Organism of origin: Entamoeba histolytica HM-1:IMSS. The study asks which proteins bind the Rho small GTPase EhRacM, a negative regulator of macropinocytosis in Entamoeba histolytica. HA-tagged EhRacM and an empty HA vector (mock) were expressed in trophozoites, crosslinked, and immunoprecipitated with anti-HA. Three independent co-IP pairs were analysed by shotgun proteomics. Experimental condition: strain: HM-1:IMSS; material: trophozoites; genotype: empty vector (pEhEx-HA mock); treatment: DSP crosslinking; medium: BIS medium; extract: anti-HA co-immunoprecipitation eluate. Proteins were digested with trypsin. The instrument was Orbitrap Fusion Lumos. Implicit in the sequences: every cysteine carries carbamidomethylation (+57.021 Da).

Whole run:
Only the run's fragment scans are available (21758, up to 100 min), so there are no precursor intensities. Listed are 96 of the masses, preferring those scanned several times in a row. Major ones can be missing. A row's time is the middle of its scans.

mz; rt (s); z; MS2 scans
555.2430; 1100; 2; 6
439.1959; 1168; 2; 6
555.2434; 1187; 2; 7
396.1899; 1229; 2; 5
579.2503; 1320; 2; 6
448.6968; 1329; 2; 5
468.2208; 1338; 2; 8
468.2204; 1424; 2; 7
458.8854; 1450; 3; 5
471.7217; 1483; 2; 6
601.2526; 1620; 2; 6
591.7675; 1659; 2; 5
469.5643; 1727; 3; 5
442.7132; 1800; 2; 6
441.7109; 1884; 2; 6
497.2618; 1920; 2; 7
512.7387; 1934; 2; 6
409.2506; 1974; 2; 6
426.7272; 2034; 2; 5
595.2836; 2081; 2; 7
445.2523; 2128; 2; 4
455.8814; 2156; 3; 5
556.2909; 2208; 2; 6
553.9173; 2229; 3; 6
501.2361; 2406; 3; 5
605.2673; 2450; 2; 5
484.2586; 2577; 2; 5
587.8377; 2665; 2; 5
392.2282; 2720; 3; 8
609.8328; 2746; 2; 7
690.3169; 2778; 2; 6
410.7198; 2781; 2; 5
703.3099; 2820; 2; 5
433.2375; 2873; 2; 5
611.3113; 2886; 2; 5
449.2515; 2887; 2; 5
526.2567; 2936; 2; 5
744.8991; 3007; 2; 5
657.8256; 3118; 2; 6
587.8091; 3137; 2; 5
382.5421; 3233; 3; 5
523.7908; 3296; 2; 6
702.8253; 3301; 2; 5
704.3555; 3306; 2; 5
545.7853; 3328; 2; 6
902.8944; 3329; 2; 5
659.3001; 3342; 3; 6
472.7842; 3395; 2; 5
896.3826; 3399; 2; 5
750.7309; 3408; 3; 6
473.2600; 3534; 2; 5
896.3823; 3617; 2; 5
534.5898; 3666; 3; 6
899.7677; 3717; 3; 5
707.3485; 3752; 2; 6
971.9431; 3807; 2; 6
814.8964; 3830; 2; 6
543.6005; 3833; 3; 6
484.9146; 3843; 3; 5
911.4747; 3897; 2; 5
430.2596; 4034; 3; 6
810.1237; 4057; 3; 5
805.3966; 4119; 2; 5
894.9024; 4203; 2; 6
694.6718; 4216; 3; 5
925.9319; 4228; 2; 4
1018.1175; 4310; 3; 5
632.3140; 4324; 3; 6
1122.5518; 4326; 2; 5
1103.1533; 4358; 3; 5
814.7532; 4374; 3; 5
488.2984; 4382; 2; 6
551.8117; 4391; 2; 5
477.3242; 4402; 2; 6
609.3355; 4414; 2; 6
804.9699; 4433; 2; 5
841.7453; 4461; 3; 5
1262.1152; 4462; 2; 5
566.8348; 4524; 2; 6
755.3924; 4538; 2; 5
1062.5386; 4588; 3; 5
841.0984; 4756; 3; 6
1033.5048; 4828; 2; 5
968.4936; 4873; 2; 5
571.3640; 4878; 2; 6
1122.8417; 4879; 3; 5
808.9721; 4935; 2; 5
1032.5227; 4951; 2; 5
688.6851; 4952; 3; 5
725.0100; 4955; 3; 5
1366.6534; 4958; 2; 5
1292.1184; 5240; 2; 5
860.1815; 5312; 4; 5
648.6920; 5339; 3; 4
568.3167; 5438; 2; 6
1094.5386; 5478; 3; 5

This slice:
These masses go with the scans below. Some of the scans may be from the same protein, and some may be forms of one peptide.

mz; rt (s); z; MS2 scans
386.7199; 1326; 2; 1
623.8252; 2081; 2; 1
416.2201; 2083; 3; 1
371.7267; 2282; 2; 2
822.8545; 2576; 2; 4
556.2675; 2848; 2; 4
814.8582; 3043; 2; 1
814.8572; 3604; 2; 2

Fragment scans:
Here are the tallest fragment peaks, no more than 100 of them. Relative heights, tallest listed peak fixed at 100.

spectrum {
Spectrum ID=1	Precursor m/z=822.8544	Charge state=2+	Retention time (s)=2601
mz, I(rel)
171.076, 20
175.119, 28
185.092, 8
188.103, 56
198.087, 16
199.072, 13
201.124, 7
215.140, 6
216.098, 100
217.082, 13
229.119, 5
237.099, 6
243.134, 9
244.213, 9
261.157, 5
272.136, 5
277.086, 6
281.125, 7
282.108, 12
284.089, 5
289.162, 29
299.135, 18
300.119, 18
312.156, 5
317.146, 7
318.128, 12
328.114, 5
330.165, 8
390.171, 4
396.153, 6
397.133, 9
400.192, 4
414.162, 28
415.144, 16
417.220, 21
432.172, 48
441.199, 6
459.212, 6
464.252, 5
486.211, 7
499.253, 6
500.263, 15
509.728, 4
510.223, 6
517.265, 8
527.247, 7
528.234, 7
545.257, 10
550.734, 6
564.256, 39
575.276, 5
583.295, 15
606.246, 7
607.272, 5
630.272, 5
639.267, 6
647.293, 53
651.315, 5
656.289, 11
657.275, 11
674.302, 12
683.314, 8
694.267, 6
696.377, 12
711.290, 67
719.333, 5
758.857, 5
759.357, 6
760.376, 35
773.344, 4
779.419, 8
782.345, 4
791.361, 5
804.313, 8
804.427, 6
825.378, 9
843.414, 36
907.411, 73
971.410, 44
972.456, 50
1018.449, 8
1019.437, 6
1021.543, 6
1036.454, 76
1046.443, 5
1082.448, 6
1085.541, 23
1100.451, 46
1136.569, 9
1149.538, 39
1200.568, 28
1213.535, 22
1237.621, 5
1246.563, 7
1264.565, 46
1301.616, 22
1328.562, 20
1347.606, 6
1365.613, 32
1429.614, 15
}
First choice: NTTDLEMIM[Dioxidation]M[Oxidation]QNR (0.45) / NTTDLEM[Dioxidation]IMM[Oxidation]QNR (0.40)
Fragment annotation (best match):
y1 +R: 175.119
y2 +N: 289.162
y3 +Q: 417.220
y4 +M[Oxidation]: 564.256
y7 +MIM[Dioxidation]: 971.410
y7 2+: 486.211
y8 +E: 1100.451
y8 2+: 550.734
y9 +L: 1213.535
y9 2+: 607.272
y10 +D: 1328.562
y11 +T: 1429.614
b2 +NT: 216.098
b3 +T: 317.146
b4 +D: 432.172
b5 +L: 545.257
b6 +E: 674.302
y2-NH3: 272.136
y3-NH3: 400.192
y7-CH4SO: 907.411
y8-CH4SO: 1036.454
y8-H2O: 1082.448
y9-CH4SO: 1149.538
y9-CH4SO 2+: 575.276
y10-CH4SO: 1264.565
y11-CH4SO: 1365.613
b2-H2O: 198.087
b2-NH3: 199.072
b3-H2O: 299.135
b3-NH3: 300.119
b4-H2O: 414.162
b4-NH3: 415.144
b5-H2O: 527.247
b5-NH3: 528.234
b6-H2O: 656.289
b6-NH3: 657.275
a2: 188.103
a5: 517.265
internal-DL-CO: 201.124
internal-LE-CO: 215.140
internal-TD: 217.082
internal-DL: 229.119
internal-LE: 243.134
internal-TDL-H2O: 312.156
internal-TTD: 318.128
internal-TDL: 330.165
internal-TDLE: 459.212

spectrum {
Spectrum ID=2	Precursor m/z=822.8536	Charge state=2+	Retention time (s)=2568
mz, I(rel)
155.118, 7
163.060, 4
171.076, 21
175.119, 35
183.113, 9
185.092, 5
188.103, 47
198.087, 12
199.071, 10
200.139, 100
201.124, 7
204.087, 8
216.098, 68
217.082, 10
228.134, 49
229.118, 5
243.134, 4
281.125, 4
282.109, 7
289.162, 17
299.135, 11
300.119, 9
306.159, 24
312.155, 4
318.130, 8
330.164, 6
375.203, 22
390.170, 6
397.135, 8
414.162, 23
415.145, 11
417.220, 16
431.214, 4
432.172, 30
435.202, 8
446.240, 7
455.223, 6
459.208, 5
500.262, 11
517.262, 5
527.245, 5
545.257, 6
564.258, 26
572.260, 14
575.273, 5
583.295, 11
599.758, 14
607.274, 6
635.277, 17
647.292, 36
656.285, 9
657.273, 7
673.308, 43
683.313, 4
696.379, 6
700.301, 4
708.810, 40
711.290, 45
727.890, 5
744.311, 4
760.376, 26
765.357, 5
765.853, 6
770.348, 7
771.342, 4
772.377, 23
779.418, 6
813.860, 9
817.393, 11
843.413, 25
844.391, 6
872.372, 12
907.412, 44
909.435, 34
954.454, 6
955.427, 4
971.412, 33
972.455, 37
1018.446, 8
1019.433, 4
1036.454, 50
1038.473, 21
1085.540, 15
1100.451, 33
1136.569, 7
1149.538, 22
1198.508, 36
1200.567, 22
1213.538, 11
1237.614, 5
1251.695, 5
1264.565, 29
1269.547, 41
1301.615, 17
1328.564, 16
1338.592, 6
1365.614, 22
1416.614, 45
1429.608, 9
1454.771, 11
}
First choice: NTTDLEM[Oxidation]IM[Dioxidation]MQNR (0.60) / NTTDLEM[Dioxidation]IMM[Oxidation]QNR (0.20) / NTTDLEMIM[Dioxidation]M[Oxidation]QNR (0.10)
Fragment annotation (best match):
y1 +R: 175.119
y2 +N: 289.162
y3 +Q: 417.220
y5 +M[Dioxidation]M: 711.290
y7 +M[Oxidation]I: 971.412
y8 +E: 1100.451
y9 +L: 1213.538
y9 2+: 607.274
y10 +D: 1328.564
y11 +T: 1429.608
b2 +NT: 216.098
b4 +TD: 432.172
b5 +L: 545.257
y7-CH4SO: 907.412
y8-CH4SO: 1036.454
y9-CH4SO: 1149.538
y9-CH4SO 2+: 575.273
y10-CH4SO: 1264.565
y11-CH4SO: 1365.614
b2-H2O: 198.087
b2-NH3: 199.071
b3-H2O: 299.135
b3-NH3: 300.119
b4-H2O: 414.162
b4-NH3: 415.145
b5-H2O: 527.245
b6-H2O: 656.285
b6-NH3: 657.273
a2: 188.103
a5: 517.262
internal-TDL-H2O: 312.155
internal-TTD: 318.130
internal-TDL: 330.164
internal-LEM[Oxidation]: 390.170
internal-TTDL: 431.214
internal-TDLE: 459.208

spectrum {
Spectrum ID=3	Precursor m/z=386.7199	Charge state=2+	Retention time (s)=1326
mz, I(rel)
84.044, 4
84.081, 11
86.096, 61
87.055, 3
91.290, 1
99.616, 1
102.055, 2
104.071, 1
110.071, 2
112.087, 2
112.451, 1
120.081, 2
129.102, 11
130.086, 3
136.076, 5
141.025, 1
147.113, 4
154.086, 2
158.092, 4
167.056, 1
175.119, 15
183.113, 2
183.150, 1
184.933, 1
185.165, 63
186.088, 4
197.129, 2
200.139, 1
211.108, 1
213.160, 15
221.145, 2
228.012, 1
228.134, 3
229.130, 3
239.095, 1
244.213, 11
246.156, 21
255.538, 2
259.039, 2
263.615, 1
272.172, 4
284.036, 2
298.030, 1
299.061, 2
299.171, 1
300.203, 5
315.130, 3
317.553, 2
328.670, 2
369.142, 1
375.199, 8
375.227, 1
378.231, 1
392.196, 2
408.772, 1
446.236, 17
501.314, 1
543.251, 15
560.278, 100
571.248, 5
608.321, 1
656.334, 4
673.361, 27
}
First choice: VLNAEAR (0.99)
Fragment annotation:
y1 +R: 175.119
y2 +A: 246.156
y3 +E: 375.199
y4 +A: 446.236
y5 +N: 560.278
y6 +L: 673.361
b2 +VL: 213.160
y1-NH3: 158.092
y2-NH3: 229.130
y5-NH3: 543.251
y6-NH3: 656.334
y6-NH3 2+: 328.670
a2: 185.165
internal-NA: 186.088
internal-LN-CO: 200.139
internal-LN: 228.134
internal-LNA: 299.171
internal-NAE: 315.130
imm E-H2O: 84.044
imm L/I: 86.096
imm N: 87.055
imm E: 102.055
imm R-NH3: 112.087

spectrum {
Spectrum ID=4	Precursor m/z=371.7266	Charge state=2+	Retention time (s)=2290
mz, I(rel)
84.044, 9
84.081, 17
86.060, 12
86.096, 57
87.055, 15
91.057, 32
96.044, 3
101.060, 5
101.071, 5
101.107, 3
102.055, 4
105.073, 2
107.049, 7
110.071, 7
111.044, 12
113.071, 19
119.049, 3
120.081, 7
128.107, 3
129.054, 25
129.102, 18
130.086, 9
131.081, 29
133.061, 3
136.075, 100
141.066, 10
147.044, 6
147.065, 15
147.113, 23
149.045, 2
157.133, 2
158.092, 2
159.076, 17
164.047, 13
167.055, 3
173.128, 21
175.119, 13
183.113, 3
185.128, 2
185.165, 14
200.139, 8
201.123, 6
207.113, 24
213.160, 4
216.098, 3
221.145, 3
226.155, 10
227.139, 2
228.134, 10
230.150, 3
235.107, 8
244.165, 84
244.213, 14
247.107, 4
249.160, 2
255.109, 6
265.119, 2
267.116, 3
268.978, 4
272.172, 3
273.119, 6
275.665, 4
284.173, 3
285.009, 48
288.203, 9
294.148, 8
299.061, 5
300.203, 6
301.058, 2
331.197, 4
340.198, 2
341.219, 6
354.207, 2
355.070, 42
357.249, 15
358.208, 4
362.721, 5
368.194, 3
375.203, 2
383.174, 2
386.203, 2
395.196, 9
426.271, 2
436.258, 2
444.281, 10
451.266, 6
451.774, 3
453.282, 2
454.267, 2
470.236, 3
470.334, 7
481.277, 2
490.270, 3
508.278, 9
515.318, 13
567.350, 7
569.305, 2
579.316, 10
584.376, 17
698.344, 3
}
First choice: GTNLLPK (0.99)
Fragment annotation:
y1 +K: 147.113
y2 +P: 244.165
y3 +L: 357.249
y4 +L: 470.334
y5 +N: 584.376
b2 +GT: 159.076
b3 +N: 273.119
b4 +L: 386.203
y1-H2O: 129.102
y1-NH3: 130.086
y2-H2O: 226.155
y2-NH3: 227.139
y5-NH3: 567.350
b2-H2O: 141.066
b3-H2O: 255.109
b4-H2O: 368.194
b5-H2O: 481.277
b6-NH3: 579.316
a2: 131.081
a4: 358.208
precursor-H2O 2+: 362.721
internal-NLL: 341.219
imm K-NH3: 84.081
imm L/I: 86.096
imm N: 87.055
imm K: 101.107

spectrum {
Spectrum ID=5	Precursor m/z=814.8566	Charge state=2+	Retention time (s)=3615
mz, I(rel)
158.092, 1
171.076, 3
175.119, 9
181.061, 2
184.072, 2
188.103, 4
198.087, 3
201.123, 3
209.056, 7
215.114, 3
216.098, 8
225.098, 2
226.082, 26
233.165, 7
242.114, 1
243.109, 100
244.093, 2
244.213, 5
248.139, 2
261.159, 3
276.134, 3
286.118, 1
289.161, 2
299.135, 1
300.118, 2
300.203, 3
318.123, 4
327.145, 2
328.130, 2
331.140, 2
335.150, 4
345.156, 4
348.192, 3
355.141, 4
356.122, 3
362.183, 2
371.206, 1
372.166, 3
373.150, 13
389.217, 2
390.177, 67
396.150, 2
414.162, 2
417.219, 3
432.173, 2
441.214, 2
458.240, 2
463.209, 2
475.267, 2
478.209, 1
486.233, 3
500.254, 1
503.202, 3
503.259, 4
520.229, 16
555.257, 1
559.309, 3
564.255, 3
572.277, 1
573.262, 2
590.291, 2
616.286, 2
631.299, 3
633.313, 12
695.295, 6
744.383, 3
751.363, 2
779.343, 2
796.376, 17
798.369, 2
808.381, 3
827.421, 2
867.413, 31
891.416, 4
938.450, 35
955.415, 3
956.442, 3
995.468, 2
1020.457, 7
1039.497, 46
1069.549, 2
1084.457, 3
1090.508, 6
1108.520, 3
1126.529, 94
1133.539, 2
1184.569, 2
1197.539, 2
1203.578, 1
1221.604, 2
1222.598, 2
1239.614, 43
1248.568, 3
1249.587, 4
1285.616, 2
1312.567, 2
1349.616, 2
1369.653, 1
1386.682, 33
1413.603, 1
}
First choice: NTTDLEM[Oxidation]IMM[Oxidation]QNR (0.85)
Fragment annotation:
y1 +R: 175.119
y2 +N: 289.161
y3 +Q: 417.219
y4 +M[Oxidation]: 564.255
y5 +M: 695.295
y6 +I: 808.381
y7 +M[Oxidation]: 955.415
y7 2+: 478.209
y8 +E: 1084.457
y9 +L: 1197.539
y10 +D: 1312.567
y11 +T: 1413.603
b2 +NT: 216.098
b4 +TD: 432.173
y1-NH3: 158.092
y4-CH4SO: 500.254
y5-CH4SO: 631.299
y6-CH4SO: 744.383
y7-CH4SO: 891.416
y8-CH4SO: 1020.457
y9-CH4SO: 1133.539
y10-CH4SO: 1248.568
y11-CH4SO: 1349.616
b2-H2O: 198.087
b3-H2O: 299.135
b3-NH3: 300.118
b4-H2O: 414.162
a2: 188.103
Probably co-isolated: NQFISTAAYLGQCR (2+), giving b2 243.109, y2 335.150, b3 390.177, y3 463.209, b4 503.259, y4 520.229, b5 590.291, y5 633.313, y6 796.376, y7 867.413, y8 938.450, y9 1039.497, y10 1126.529, y11 1239.614, y12 1386.682

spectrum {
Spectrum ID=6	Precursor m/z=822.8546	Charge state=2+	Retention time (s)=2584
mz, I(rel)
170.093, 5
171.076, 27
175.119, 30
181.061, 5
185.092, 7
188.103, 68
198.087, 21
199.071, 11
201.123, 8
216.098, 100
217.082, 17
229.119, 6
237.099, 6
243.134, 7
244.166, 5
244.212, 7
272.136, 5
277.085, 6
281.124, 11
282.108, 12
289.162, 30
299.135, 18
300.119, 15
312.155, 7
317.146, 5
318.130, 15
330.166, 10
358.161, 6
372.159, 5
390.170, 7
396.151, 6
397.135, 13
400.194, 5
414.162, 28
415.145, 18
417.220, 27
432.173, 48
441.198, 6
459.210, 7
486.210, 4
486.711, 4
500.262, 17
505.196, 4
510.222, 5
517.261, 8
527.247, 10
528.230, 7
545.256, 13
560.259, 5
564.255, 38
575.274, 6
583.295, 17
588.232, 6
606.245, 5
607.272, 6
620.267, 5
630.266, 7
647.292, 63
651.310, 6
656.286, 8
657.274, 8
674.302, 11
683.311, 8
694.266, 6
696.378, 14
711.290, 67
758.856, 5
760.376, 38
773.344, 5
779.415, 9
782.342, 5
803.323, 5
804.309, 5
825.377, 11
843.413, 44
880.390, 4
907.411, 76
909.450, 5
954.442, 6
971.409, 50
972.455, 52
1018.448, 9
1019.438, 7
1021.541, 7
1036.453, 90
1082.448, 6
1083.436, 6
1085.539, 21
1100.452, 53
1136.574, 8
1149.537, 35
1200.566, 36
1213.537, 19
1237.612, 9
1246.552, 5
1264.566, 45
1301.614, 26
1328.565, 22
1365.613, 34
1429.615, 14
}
Compared with scan 5, the neutral mass is about 16.00 Da heavier. The peaks in common include that scan's b2, b4, y1, y2 and y3. Moved by the same mass, divided by the ion's charge: scan 5's y5 to 711.290, y7 to 971.409, y7 2+ to 486.210, y8 to 1100.452, y9 to 1213.537.
First choice: NTTDLEM[Oxidation]IM[Dioxidation]MQNR (0.55) / NTTDLEM[Oxidation]IMM[Dioxidation]QNR (0.35)
Fragment annotation (best match):
y1 +R: 175.119
y2 +N: 289.162
y3 +Q: 417.220
y5 +M[Dioxidation]M: 711.290
y7 +M[Oxidation]I: 971.409
y7 2+: 486.210
y8 +E: 1100.452
y9 +L: 1213.537
y9 2+: 607.272
y10 +D: 1328.565
y11 +T: 1429.615
b2 +NT: 216.098
b3 +T: 317.146
b4 +D: 432.173
b5 +L: 545.256
b6 +E: 674.302
y2-NH3: 272.136
y3-NH3: 400.194
y5-NH3: 694.266
y7-CH4SO: 907.411
y8-CH4SO: 1036.453
y8-H2O: 1082.448
y8-NH3: 1083.436
y9-CH4SO: 1149.537
y9-CH4SO 2+: 575.274
y10-CH4SO: 1264.566
y11-CH4SO: 1365.613
b2-H2O: 198.087
b2-NH3: 199.071
b3-H2O: 299.135
b3-NH3: 300.119
b4-H2O: 414.162
b4-NH3: 415.145
b5-H2O: 527.247
b5-NH3: 528.230
b6-H2O: 656.286
b6-NH3: 657.274
b7-H2O: 803.323
b7-NH3: 804.309
a2: 188.103
a5: 517.261
internal-DL-CO: 201.123
internal-TD: 217.082
internal-DL: 229.119
internal-LE: 243.134
internal-EM[Oxidation]: 277.085
internal-TDL-H2O: 312.155
internal-TTD: 318.130
internal-TDL: 330.166
internal-DLE: 358.161
internal-LEM[Oxidation]-H2O: 372.159
internal-LEM[Oxidation]: 390.170
internal-TDLE: 459.210
internal-DLEM[Oxidation]: 505.196
y7 2+ iso1: 486.711

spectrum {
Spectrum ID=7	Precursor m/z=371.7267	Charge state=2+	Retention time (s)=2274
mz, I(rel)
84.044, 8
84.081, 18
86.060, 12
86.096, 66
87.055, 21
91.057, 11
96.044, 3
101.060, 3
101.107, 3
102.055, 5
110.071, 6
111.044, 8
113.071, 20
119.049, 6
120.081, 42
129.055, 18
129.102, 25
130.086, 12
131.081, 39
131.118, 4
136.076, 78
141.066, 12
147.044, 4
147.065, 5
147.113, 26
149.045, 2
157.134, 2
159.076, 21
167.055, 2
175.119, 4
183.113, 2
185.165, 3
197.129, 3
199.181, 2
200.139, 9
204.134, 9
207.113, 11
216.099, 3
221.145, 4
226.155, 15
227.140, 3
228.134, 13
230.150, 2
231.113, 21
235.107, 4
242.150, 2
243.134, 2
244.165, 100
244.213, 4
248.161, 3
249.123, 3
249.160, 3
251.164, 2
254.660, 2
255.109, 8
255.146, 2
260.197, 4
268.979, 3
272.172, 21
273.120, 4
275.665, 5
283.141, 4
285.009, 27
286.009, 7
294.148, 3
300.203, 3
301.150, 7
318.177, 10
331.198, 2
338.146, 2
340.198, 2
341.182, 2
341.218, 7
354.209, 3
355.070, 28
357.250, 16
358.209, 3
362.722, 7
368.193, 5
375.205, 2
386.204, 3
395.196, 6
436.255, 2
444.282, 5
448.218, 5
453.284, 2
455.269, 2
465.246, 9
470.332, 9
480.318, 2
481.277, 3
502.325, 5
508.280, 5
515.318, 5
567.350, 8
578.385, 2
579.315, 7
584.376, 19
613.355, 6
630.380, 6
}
Same precursor as scan 4 and at about the same time. Shared peaks include that scan's b2, b3, b4, y1, y2, y3, y4 and y5.
First choice: GTNLLPK (0.99)
Fragment annotation:
y1 +K: 147.113
y2 +P: 244.165
y3 +L: 357.250
y4 +L: 470.332
y5 +N: 584.376
b2 +GT: 159.076
b3 +N: 273.120
b4 +L: 386.204
y1-H2O: 129.102
y1-NH3: 130.086
y2-H2O: 226.155
y2-NH3: 227.140
y5-NH3: 567.350
b2-H2O: 141.066
b3-H2O: 255.109
b4-H2O: 368.193
b5-H2O: 481.277
b6-NH3: 579.315
a2: 131.081
a4: 358.209
precursor-H2O 2+: 362.722
internal-NLL: 341.218
imm K-NH3: 84.081
imm L/I: 86.096
imm N: 87.055
imm K: 101.107

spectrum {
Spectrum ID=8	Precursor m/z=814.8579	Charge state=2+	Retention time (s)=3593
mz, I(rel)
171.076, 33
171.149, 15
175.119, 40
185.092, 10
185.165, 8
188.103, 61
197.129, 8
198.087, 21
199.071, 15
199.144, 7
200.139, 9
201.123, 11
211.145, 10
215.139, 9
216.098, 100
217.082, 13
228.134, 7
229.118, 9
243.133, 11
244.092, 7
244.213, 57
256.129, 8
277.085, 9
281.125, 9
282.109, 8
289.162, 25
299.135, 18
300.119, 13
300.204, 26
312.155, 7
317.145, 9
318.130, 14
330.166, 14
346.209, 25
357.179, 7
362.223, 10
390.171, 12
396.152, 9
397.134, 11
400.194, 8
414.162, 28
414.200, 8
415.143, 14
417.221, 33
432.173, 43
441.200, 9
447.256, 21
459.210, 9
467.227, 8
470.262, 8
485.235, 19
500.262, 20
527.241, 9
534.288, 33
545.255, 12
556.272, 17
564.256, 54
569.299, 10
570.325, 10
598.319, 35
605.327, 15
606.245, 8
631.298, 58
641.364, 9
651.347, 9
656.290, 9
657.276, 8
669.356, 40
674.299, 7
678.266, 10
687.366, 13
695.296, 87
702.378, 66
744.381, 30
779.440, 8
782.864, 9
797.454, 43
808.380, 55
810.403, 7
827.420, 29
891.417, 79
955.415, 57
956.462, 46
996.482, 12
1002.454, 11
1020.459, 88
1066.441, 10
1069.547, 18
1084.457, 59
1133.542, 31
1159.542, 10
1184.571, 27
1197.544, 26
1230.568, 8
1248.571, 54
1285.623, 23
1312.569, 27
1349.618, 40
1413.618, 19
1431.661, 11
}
Same precursor as scan 5 and at about the same time. Recurring here: scan 5's y4, y5, y6, y7, y8, y9, y10 and y11.
First choice: NTTDLEM[Oxidation]IMM[Oxidation]QNR (0.98)
Fragment annotation:
y1 +R: 175.119
y2 +N: 289.162
y3 +Q: 417.221
y4 +M[Oxidation]: 564.256
y5 +M: 695.296
y6 +I: 808.380
y7 +M[Oxidation]: 955.415
y8 +E: 1084.457
y9 +L: 1197.544
y10 +D: 1312.569
y11 +T: 1413.618
b2 +NT: 216.098
b3 +T: 317.145
b4 +D: 432.173
b5 +L: 545.255
b6 +E: 674.299
y3-NH3: 400.194
y5-CH4SO: 631.298
y5-NH3: 678.266
y6-CH4SO: 744.381
y7-CH4SO: 891.417
y8-CH4SO: 1020.459
y8-H2O: 1066.441
y9-CH4SO: 1133.542
y10-CH4SO: 1248.571
y11-CH4SO: 1349.618
b2-H2O: 198.087
b2-NH3: 199.071
b3-H2O: 299.135
b3-NH3: 300.119
b4-H2O: 414.162
b4-NH3: 415.143
b5-H2O: 527.241
b6-H2O: 656.290
b6-NH3: 657.276
a2: 188.103
internal-TDL-H2O: 312.155
internal-TTD: 318.130
internal-TDL: 330.166
internal-LEM[Oxidation]: 390.171
internal-TDLE: 459.210

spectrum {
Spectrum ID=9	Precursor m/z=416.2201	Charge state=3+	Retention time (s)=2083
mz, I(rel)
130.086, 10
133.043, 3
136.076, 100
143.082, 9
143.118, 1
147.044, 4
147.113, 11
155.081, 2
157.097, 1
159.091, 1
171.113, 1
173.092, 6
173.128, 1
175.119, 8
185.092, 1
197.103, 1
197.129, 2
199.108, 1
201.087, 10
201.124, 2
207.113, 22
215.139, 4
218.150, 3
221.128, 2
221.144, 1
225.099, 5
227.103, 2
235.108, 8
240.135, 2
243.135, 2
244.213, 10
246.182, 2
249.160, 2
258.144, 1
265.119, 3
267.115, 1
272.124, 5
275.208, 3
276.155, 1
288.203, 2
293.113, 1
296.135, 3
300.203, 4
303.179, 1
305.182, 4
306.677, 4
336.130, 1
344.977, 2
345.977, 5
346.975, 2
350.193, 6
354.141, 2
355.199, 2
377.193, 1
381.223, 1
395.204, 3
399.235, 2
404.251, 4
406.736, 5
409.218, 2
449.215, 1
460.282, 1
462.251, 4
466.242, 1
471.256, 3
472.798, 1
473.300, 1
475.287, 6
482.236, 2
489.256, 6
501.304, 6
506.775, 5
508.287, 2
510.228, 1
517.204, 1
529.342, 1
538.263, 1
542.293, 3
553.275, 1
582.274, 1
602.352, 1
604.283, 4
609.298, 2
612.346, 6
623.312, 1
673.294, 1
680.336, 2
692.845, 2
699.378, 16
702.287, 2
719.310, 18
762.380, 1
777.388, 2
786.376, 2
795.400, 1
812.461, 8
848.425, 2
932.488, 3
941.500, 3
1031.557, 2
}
First choice: YAAEISHAVSAK (0.99)
Fragment annotation:
y1 +K: 147.113
y2 +A: 218.150
y3 +S: 305.182
y4 +V: 404.251
y5 +A: 475.287
y6 +H: 612.346
y6 2+: 306.677
y7 +S: 699.378
y7 2+: 350.193
y8 +I: 812.461
y8 2+: 406.736
y9 +E: 941.500
y9 2+: 471.256
y10 2+ +A: 506.775
y11 2+ +A: 542.293
b2 +YA: 235.108
y1-NH3: 130.086
y2-NH3: 201.124
y9-H2O 2+: 462.251
a2: 207.113
internal-AA: 143.082
internal-AV-CO: 143.118
internal-AV: 171.113
internal-AE-CO: 173.092
internal-SH-CO: 197.103
internal-AE: 201.087
internal-EI-CO: 215.139
internal-SH: 225.099
internal-AVS-H2O: 240.135
internal-EI: 243.135
internal-AVS: 258.144
internal-AAE: 272.124
internal-SHA: 296.135
internal-SHAV: 395.204
internal-ISHA: 409.218
imm Y: 136.076
Probably co-isolated: IYESHVGICTPEKK (4+), giving y2 275.208, y4 501.304, y5 602.352, y6 762.380, b7 786.376, y8 932.488, y9 1031.557

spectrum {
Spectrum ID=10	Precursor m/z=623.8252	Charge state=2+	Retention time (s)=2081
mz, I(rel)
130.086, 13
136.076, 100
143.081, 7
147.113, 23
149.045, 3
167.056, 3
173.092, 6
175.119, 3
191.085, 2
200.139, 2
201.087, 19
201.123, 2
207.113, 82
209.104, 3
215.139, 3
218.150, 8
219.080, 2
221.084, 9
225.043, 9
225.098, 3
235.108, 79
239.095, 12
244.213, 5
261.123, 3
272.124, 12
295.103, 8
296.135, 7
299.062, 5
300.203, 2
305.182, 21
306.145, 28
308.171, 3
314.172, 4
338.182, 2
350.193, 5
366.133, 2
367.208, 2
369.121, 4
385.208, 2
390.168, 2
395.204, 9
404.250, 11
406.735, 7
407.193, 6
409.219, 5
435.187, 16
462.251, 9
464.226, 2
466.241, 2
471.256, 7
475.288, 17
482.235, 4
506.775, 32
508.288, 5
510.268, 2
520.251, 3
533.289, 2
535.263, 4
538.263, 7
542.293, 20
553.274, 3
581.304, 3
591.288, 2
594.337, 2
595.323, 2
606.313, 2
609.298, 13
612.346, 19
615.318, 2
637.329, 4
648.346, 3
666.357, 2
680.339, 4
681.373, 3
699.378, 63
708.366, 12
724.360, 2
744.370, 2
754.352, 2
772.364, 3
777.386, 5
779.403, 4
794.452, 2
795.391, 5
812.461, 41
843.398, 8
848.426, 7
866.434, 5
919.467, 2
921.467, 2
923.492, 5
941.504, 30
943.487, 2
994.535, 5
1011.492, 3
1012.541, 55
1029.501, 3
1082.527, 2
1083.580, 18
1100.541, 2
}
The same neutral mass as scan 9, in a different charge state and at about the same time. Recurring here: scan 9's y7, y7 2+, y8, y8 2+, y9, y9 2+, y10 2+ and y11 2+.
First choice: YAAEISHAVSAK (0.99)
Fragment annotation:
y1 +K: 147.113
y2 +A: 218.150
y3 +S: 305.182
y4 +V: 404.250
y5 +A: 475.288
y6 +H: 612.346
y7 +S: 699.378
y7 2+: 350.193
y8 +I: 812.461
y8 2+: 406.735
y9 +E: 941.504
y9 2+: 471.256
y10 +A: 1012.541
y10 2+: 506.775
y11 +A: 1083.580
y11 2+: 542.293
b2 +YA: 235.108
b3 +A: 306.145
b4 +E: 435.187
b7 +ISH: 772.364
b8 +A: 843.398
b10 +VS: 1029.501
b11 +A: 1100.541
y1-NH3: 130.086
y2-H2O: 200.139
y2-NH3: 201.123
y6-H2O: 594.337
y6-NH3: 595.323
y7-H2O: 681.373
y8-H2O: 794.452
y9-H2O: 923.492
y9-H2O 2+: 462.251
y10-H2O: 994.535
y11-H2O 2+: 533.289
b7-H2O: 754.352
b10-H2O: 1011.492
b11-H2O: 1082.527
a2: 207.113
a4: 407.193
a7: 744.370
precursor-NH3 2+: 615.318
internal-AA: 143.081
internal-AE-CO: 173.092
internal-AE: 201.087
internal-HA: 209.104
internal-SH: 225.098
internal-AAE: 272.124
internal-SHA: 296.135
internal-HAV: 308.171
internal-AEI: 314.172
internal-ISH: 338.182
internal-AAEI: 385.208
internal-SHAV: 395.204
internal-ISHA: 409.219
imm Y: 136.076

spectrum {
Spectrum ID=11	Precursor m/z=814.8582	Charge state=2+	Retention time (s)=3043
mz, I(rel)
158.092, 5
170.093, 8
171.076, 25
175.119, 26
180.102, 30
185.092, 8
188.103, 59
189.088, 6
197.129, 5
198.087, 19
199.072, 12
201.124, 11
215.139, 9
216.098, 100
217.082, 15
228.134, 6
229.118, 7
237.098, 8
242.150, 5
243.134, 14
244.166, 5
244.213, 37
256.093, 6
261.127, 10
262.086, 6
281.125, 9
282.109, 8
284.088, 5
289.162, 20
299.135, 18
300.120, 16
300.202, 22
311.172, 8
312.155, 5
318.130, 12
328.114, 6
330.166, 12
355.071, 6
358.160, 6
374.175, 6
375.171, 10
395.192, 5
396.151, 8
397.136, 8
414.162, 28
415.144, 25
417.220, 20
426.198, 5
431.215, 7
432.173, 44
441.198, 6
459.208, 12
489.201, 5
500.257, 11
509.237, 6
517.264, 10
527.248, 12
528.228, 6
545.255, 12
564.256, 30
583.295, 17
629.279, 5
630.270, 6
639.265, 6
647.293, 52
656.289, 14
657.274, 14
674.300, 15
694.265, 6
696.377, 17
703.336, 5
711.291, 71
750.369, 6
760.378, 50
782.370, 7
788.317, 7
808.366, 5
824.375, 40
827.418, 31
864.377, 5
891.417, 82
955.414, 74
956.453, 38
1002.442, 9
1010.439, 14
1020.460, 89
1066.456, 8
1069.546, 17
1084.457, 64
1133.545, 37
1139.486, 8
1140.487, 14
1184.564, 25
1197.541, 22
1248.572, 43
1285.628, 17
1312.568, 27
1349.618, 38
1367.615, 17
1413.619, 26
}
Same precursor as scan 8, but 9 min earlier. A modification may sit on another residue here, which would move the fragments between the two sites. Recurring here: that scan's y2, y3, y4, y7, y8, y9, y10 and y11.
First choice: NTTDLEMIM[Oxidation]M[Oxidation]QNR (0.99)
Fragment annotation:
y1 +R: 175.119
y2 +N: 289.162
y3 +Q: 417.220
y4 +M[Oxidation]: 564.256
y5 +M[Oxidation]: 711.291
y6 +I: 824.375
y7 +M: 955.414
y8 +E: 1084.457
y9 +L: 1197.541
y10 +D: 1312.568
y11 +T: 1413.619
b2 +NT: 216.098
b4 +TD: 432.173
b5 +L: 545.255
b6 +E: 674.300
y1-NH3: 158.092
y4-CH4SO: 500.257
y5-CH4SO: 647.293
y5-NH3: 694.265
y6-CH4SO: 760.378
y7-CH4SO: 891.417
y8-CH4SO: 1020.460
y8-H2O: 1066.456
y9-CH4SO: 1133.545
y10-CH4SO: 1248.572
y11-CH4SO: 1349.618
b2-H2O: 198.087
b2-NH3: 199.072
b3-H2O: 299.135
b3-NH3: 300.120
b4-H2O: 414.162
b4-NH3: 415.144
b5-H2O: 527.248
b5-NH3: 528.228
b6-H2O: 656.289
b6-NH3: 657.274
b7-NH3: 788.317
a2: 188.103
a5: 517.264
internal-TD-CO: 189.088
internal-DL-CO: 201.124
internal-LE-CO: 215.139
internal-TD: 217.082
internal-DL: 229.118
internal-LE: 243.134
internal-IM[Oxidation]: 261.127
internal-TDL-H2O: 312.155
internal-TTD: 318.130
internal-TDL: 330.166
internal-DLE: 358.160
internal-LEM: 374.175
internal-TTDL: 431.215
internal-TDLE: 459.208
internal-DLEM: 489.201

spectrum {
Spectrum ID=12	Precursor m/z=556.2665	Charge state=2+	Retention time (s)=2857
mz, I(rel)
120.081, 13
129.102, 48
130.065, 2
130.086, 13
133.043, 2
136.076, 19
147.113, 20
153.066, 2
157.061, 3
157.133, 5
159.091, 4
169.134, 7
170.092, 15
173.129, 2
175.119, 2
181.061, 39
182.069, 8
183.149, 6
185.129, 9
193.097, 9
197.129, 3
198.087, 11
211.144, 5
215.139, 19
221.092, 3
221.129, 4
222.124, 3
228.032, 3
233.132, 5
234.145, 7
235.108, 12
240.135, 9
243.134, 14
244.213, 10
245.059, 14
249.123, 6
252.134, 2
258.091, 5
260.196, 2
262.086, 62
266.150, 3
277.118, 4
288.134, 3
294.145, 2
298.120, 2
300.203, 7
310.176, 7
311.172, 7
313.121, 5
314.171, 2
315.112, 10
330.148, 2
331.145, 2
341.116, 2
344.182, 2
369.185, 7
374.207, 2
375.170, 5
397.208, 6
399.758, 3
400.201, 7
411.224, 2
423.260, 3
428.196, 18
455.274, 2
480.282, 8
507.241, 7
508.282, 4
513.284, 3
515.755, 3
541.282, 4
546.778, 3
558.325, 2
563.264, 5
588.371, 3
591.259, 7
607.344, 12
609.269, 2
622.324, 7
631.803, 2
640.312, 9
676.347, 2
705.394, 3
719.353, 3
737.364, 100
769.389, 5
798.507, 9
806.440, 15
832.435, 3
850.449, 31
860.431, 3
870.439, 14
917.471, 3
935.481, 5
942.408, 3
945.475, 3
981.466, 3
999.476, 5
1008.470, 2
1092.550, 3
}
First choice: NM[Oxidation]LPCGLYK (0.99)
Fragment annotation:
y1 +K: 147.113
y2 +Y: 310.176
y3 +L: 423.260
y4 +G: 480.282
y5 +C: 640.312
y6 +P: 737.364
y6 2+: 369.185
y7 +L: 850.449
b2 +NM[Oxidation]: 262.086
b3 +L: 375.170
y1-H2O: 129.102
y1-NH3: 130.086
b2-CH4SO: 198.087
b2-NH3: 245.059
b3-CH4SO: 311.172
internal-PCG: 315.112
internal-CGL: 331.145
internal-LPCG: 428.196
internal-PCGLY: 591.259
imm C(cam): 133.043
imm Y: 136.076

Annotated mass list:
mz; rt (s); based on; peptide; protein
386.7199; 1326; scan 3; VLNAEAR; 60S ribosomal protein L32, putative (C4M2W1)
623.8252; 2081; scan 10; YAAEISHAVSAK; 60S ribosomal protein L32, putative (C4M2W1)
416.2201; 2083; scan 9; YAAEISHAVSAK; 60S ribosomal protein L32, putative (C4M2W1)
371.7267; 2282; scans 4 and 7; GTNLLPK; 60S ribosomal protein L32, putative (C4M2W1)
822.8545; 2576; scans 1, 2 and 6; NTTDLEM[Oxidation]IM[Dioxidation]MQNR (site uncertain); 60S ribosomal protein L32, putative (C4M2W1)
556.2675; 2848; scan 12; NM[Oxidation]LPCGLYK; 60S ribosomal protein L32, putative (C4M2W1)
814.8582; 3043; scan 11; NTTDLEMIM[Oxidation]M[Oxidation]QNR; 60S ribosomal protein L32, putative (C4M2W1)
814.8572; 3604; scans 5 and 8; NTTDLEM[Oxidation]IMM[Oxidation]QNR; 60S ribosomal protein L32, putative (C4M2W1)

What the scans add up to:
- Scans 1, 2, 3, 4, 5, 6, 7, 8, 9, 10, 11 and 12: 5 peptides of 60S ribosomal protein L32, putative (EHI_188940, C4M2W1). These scans cover residues 49-55, 66-74, 79-91, 93-104 and 120-126 of its 134 residues.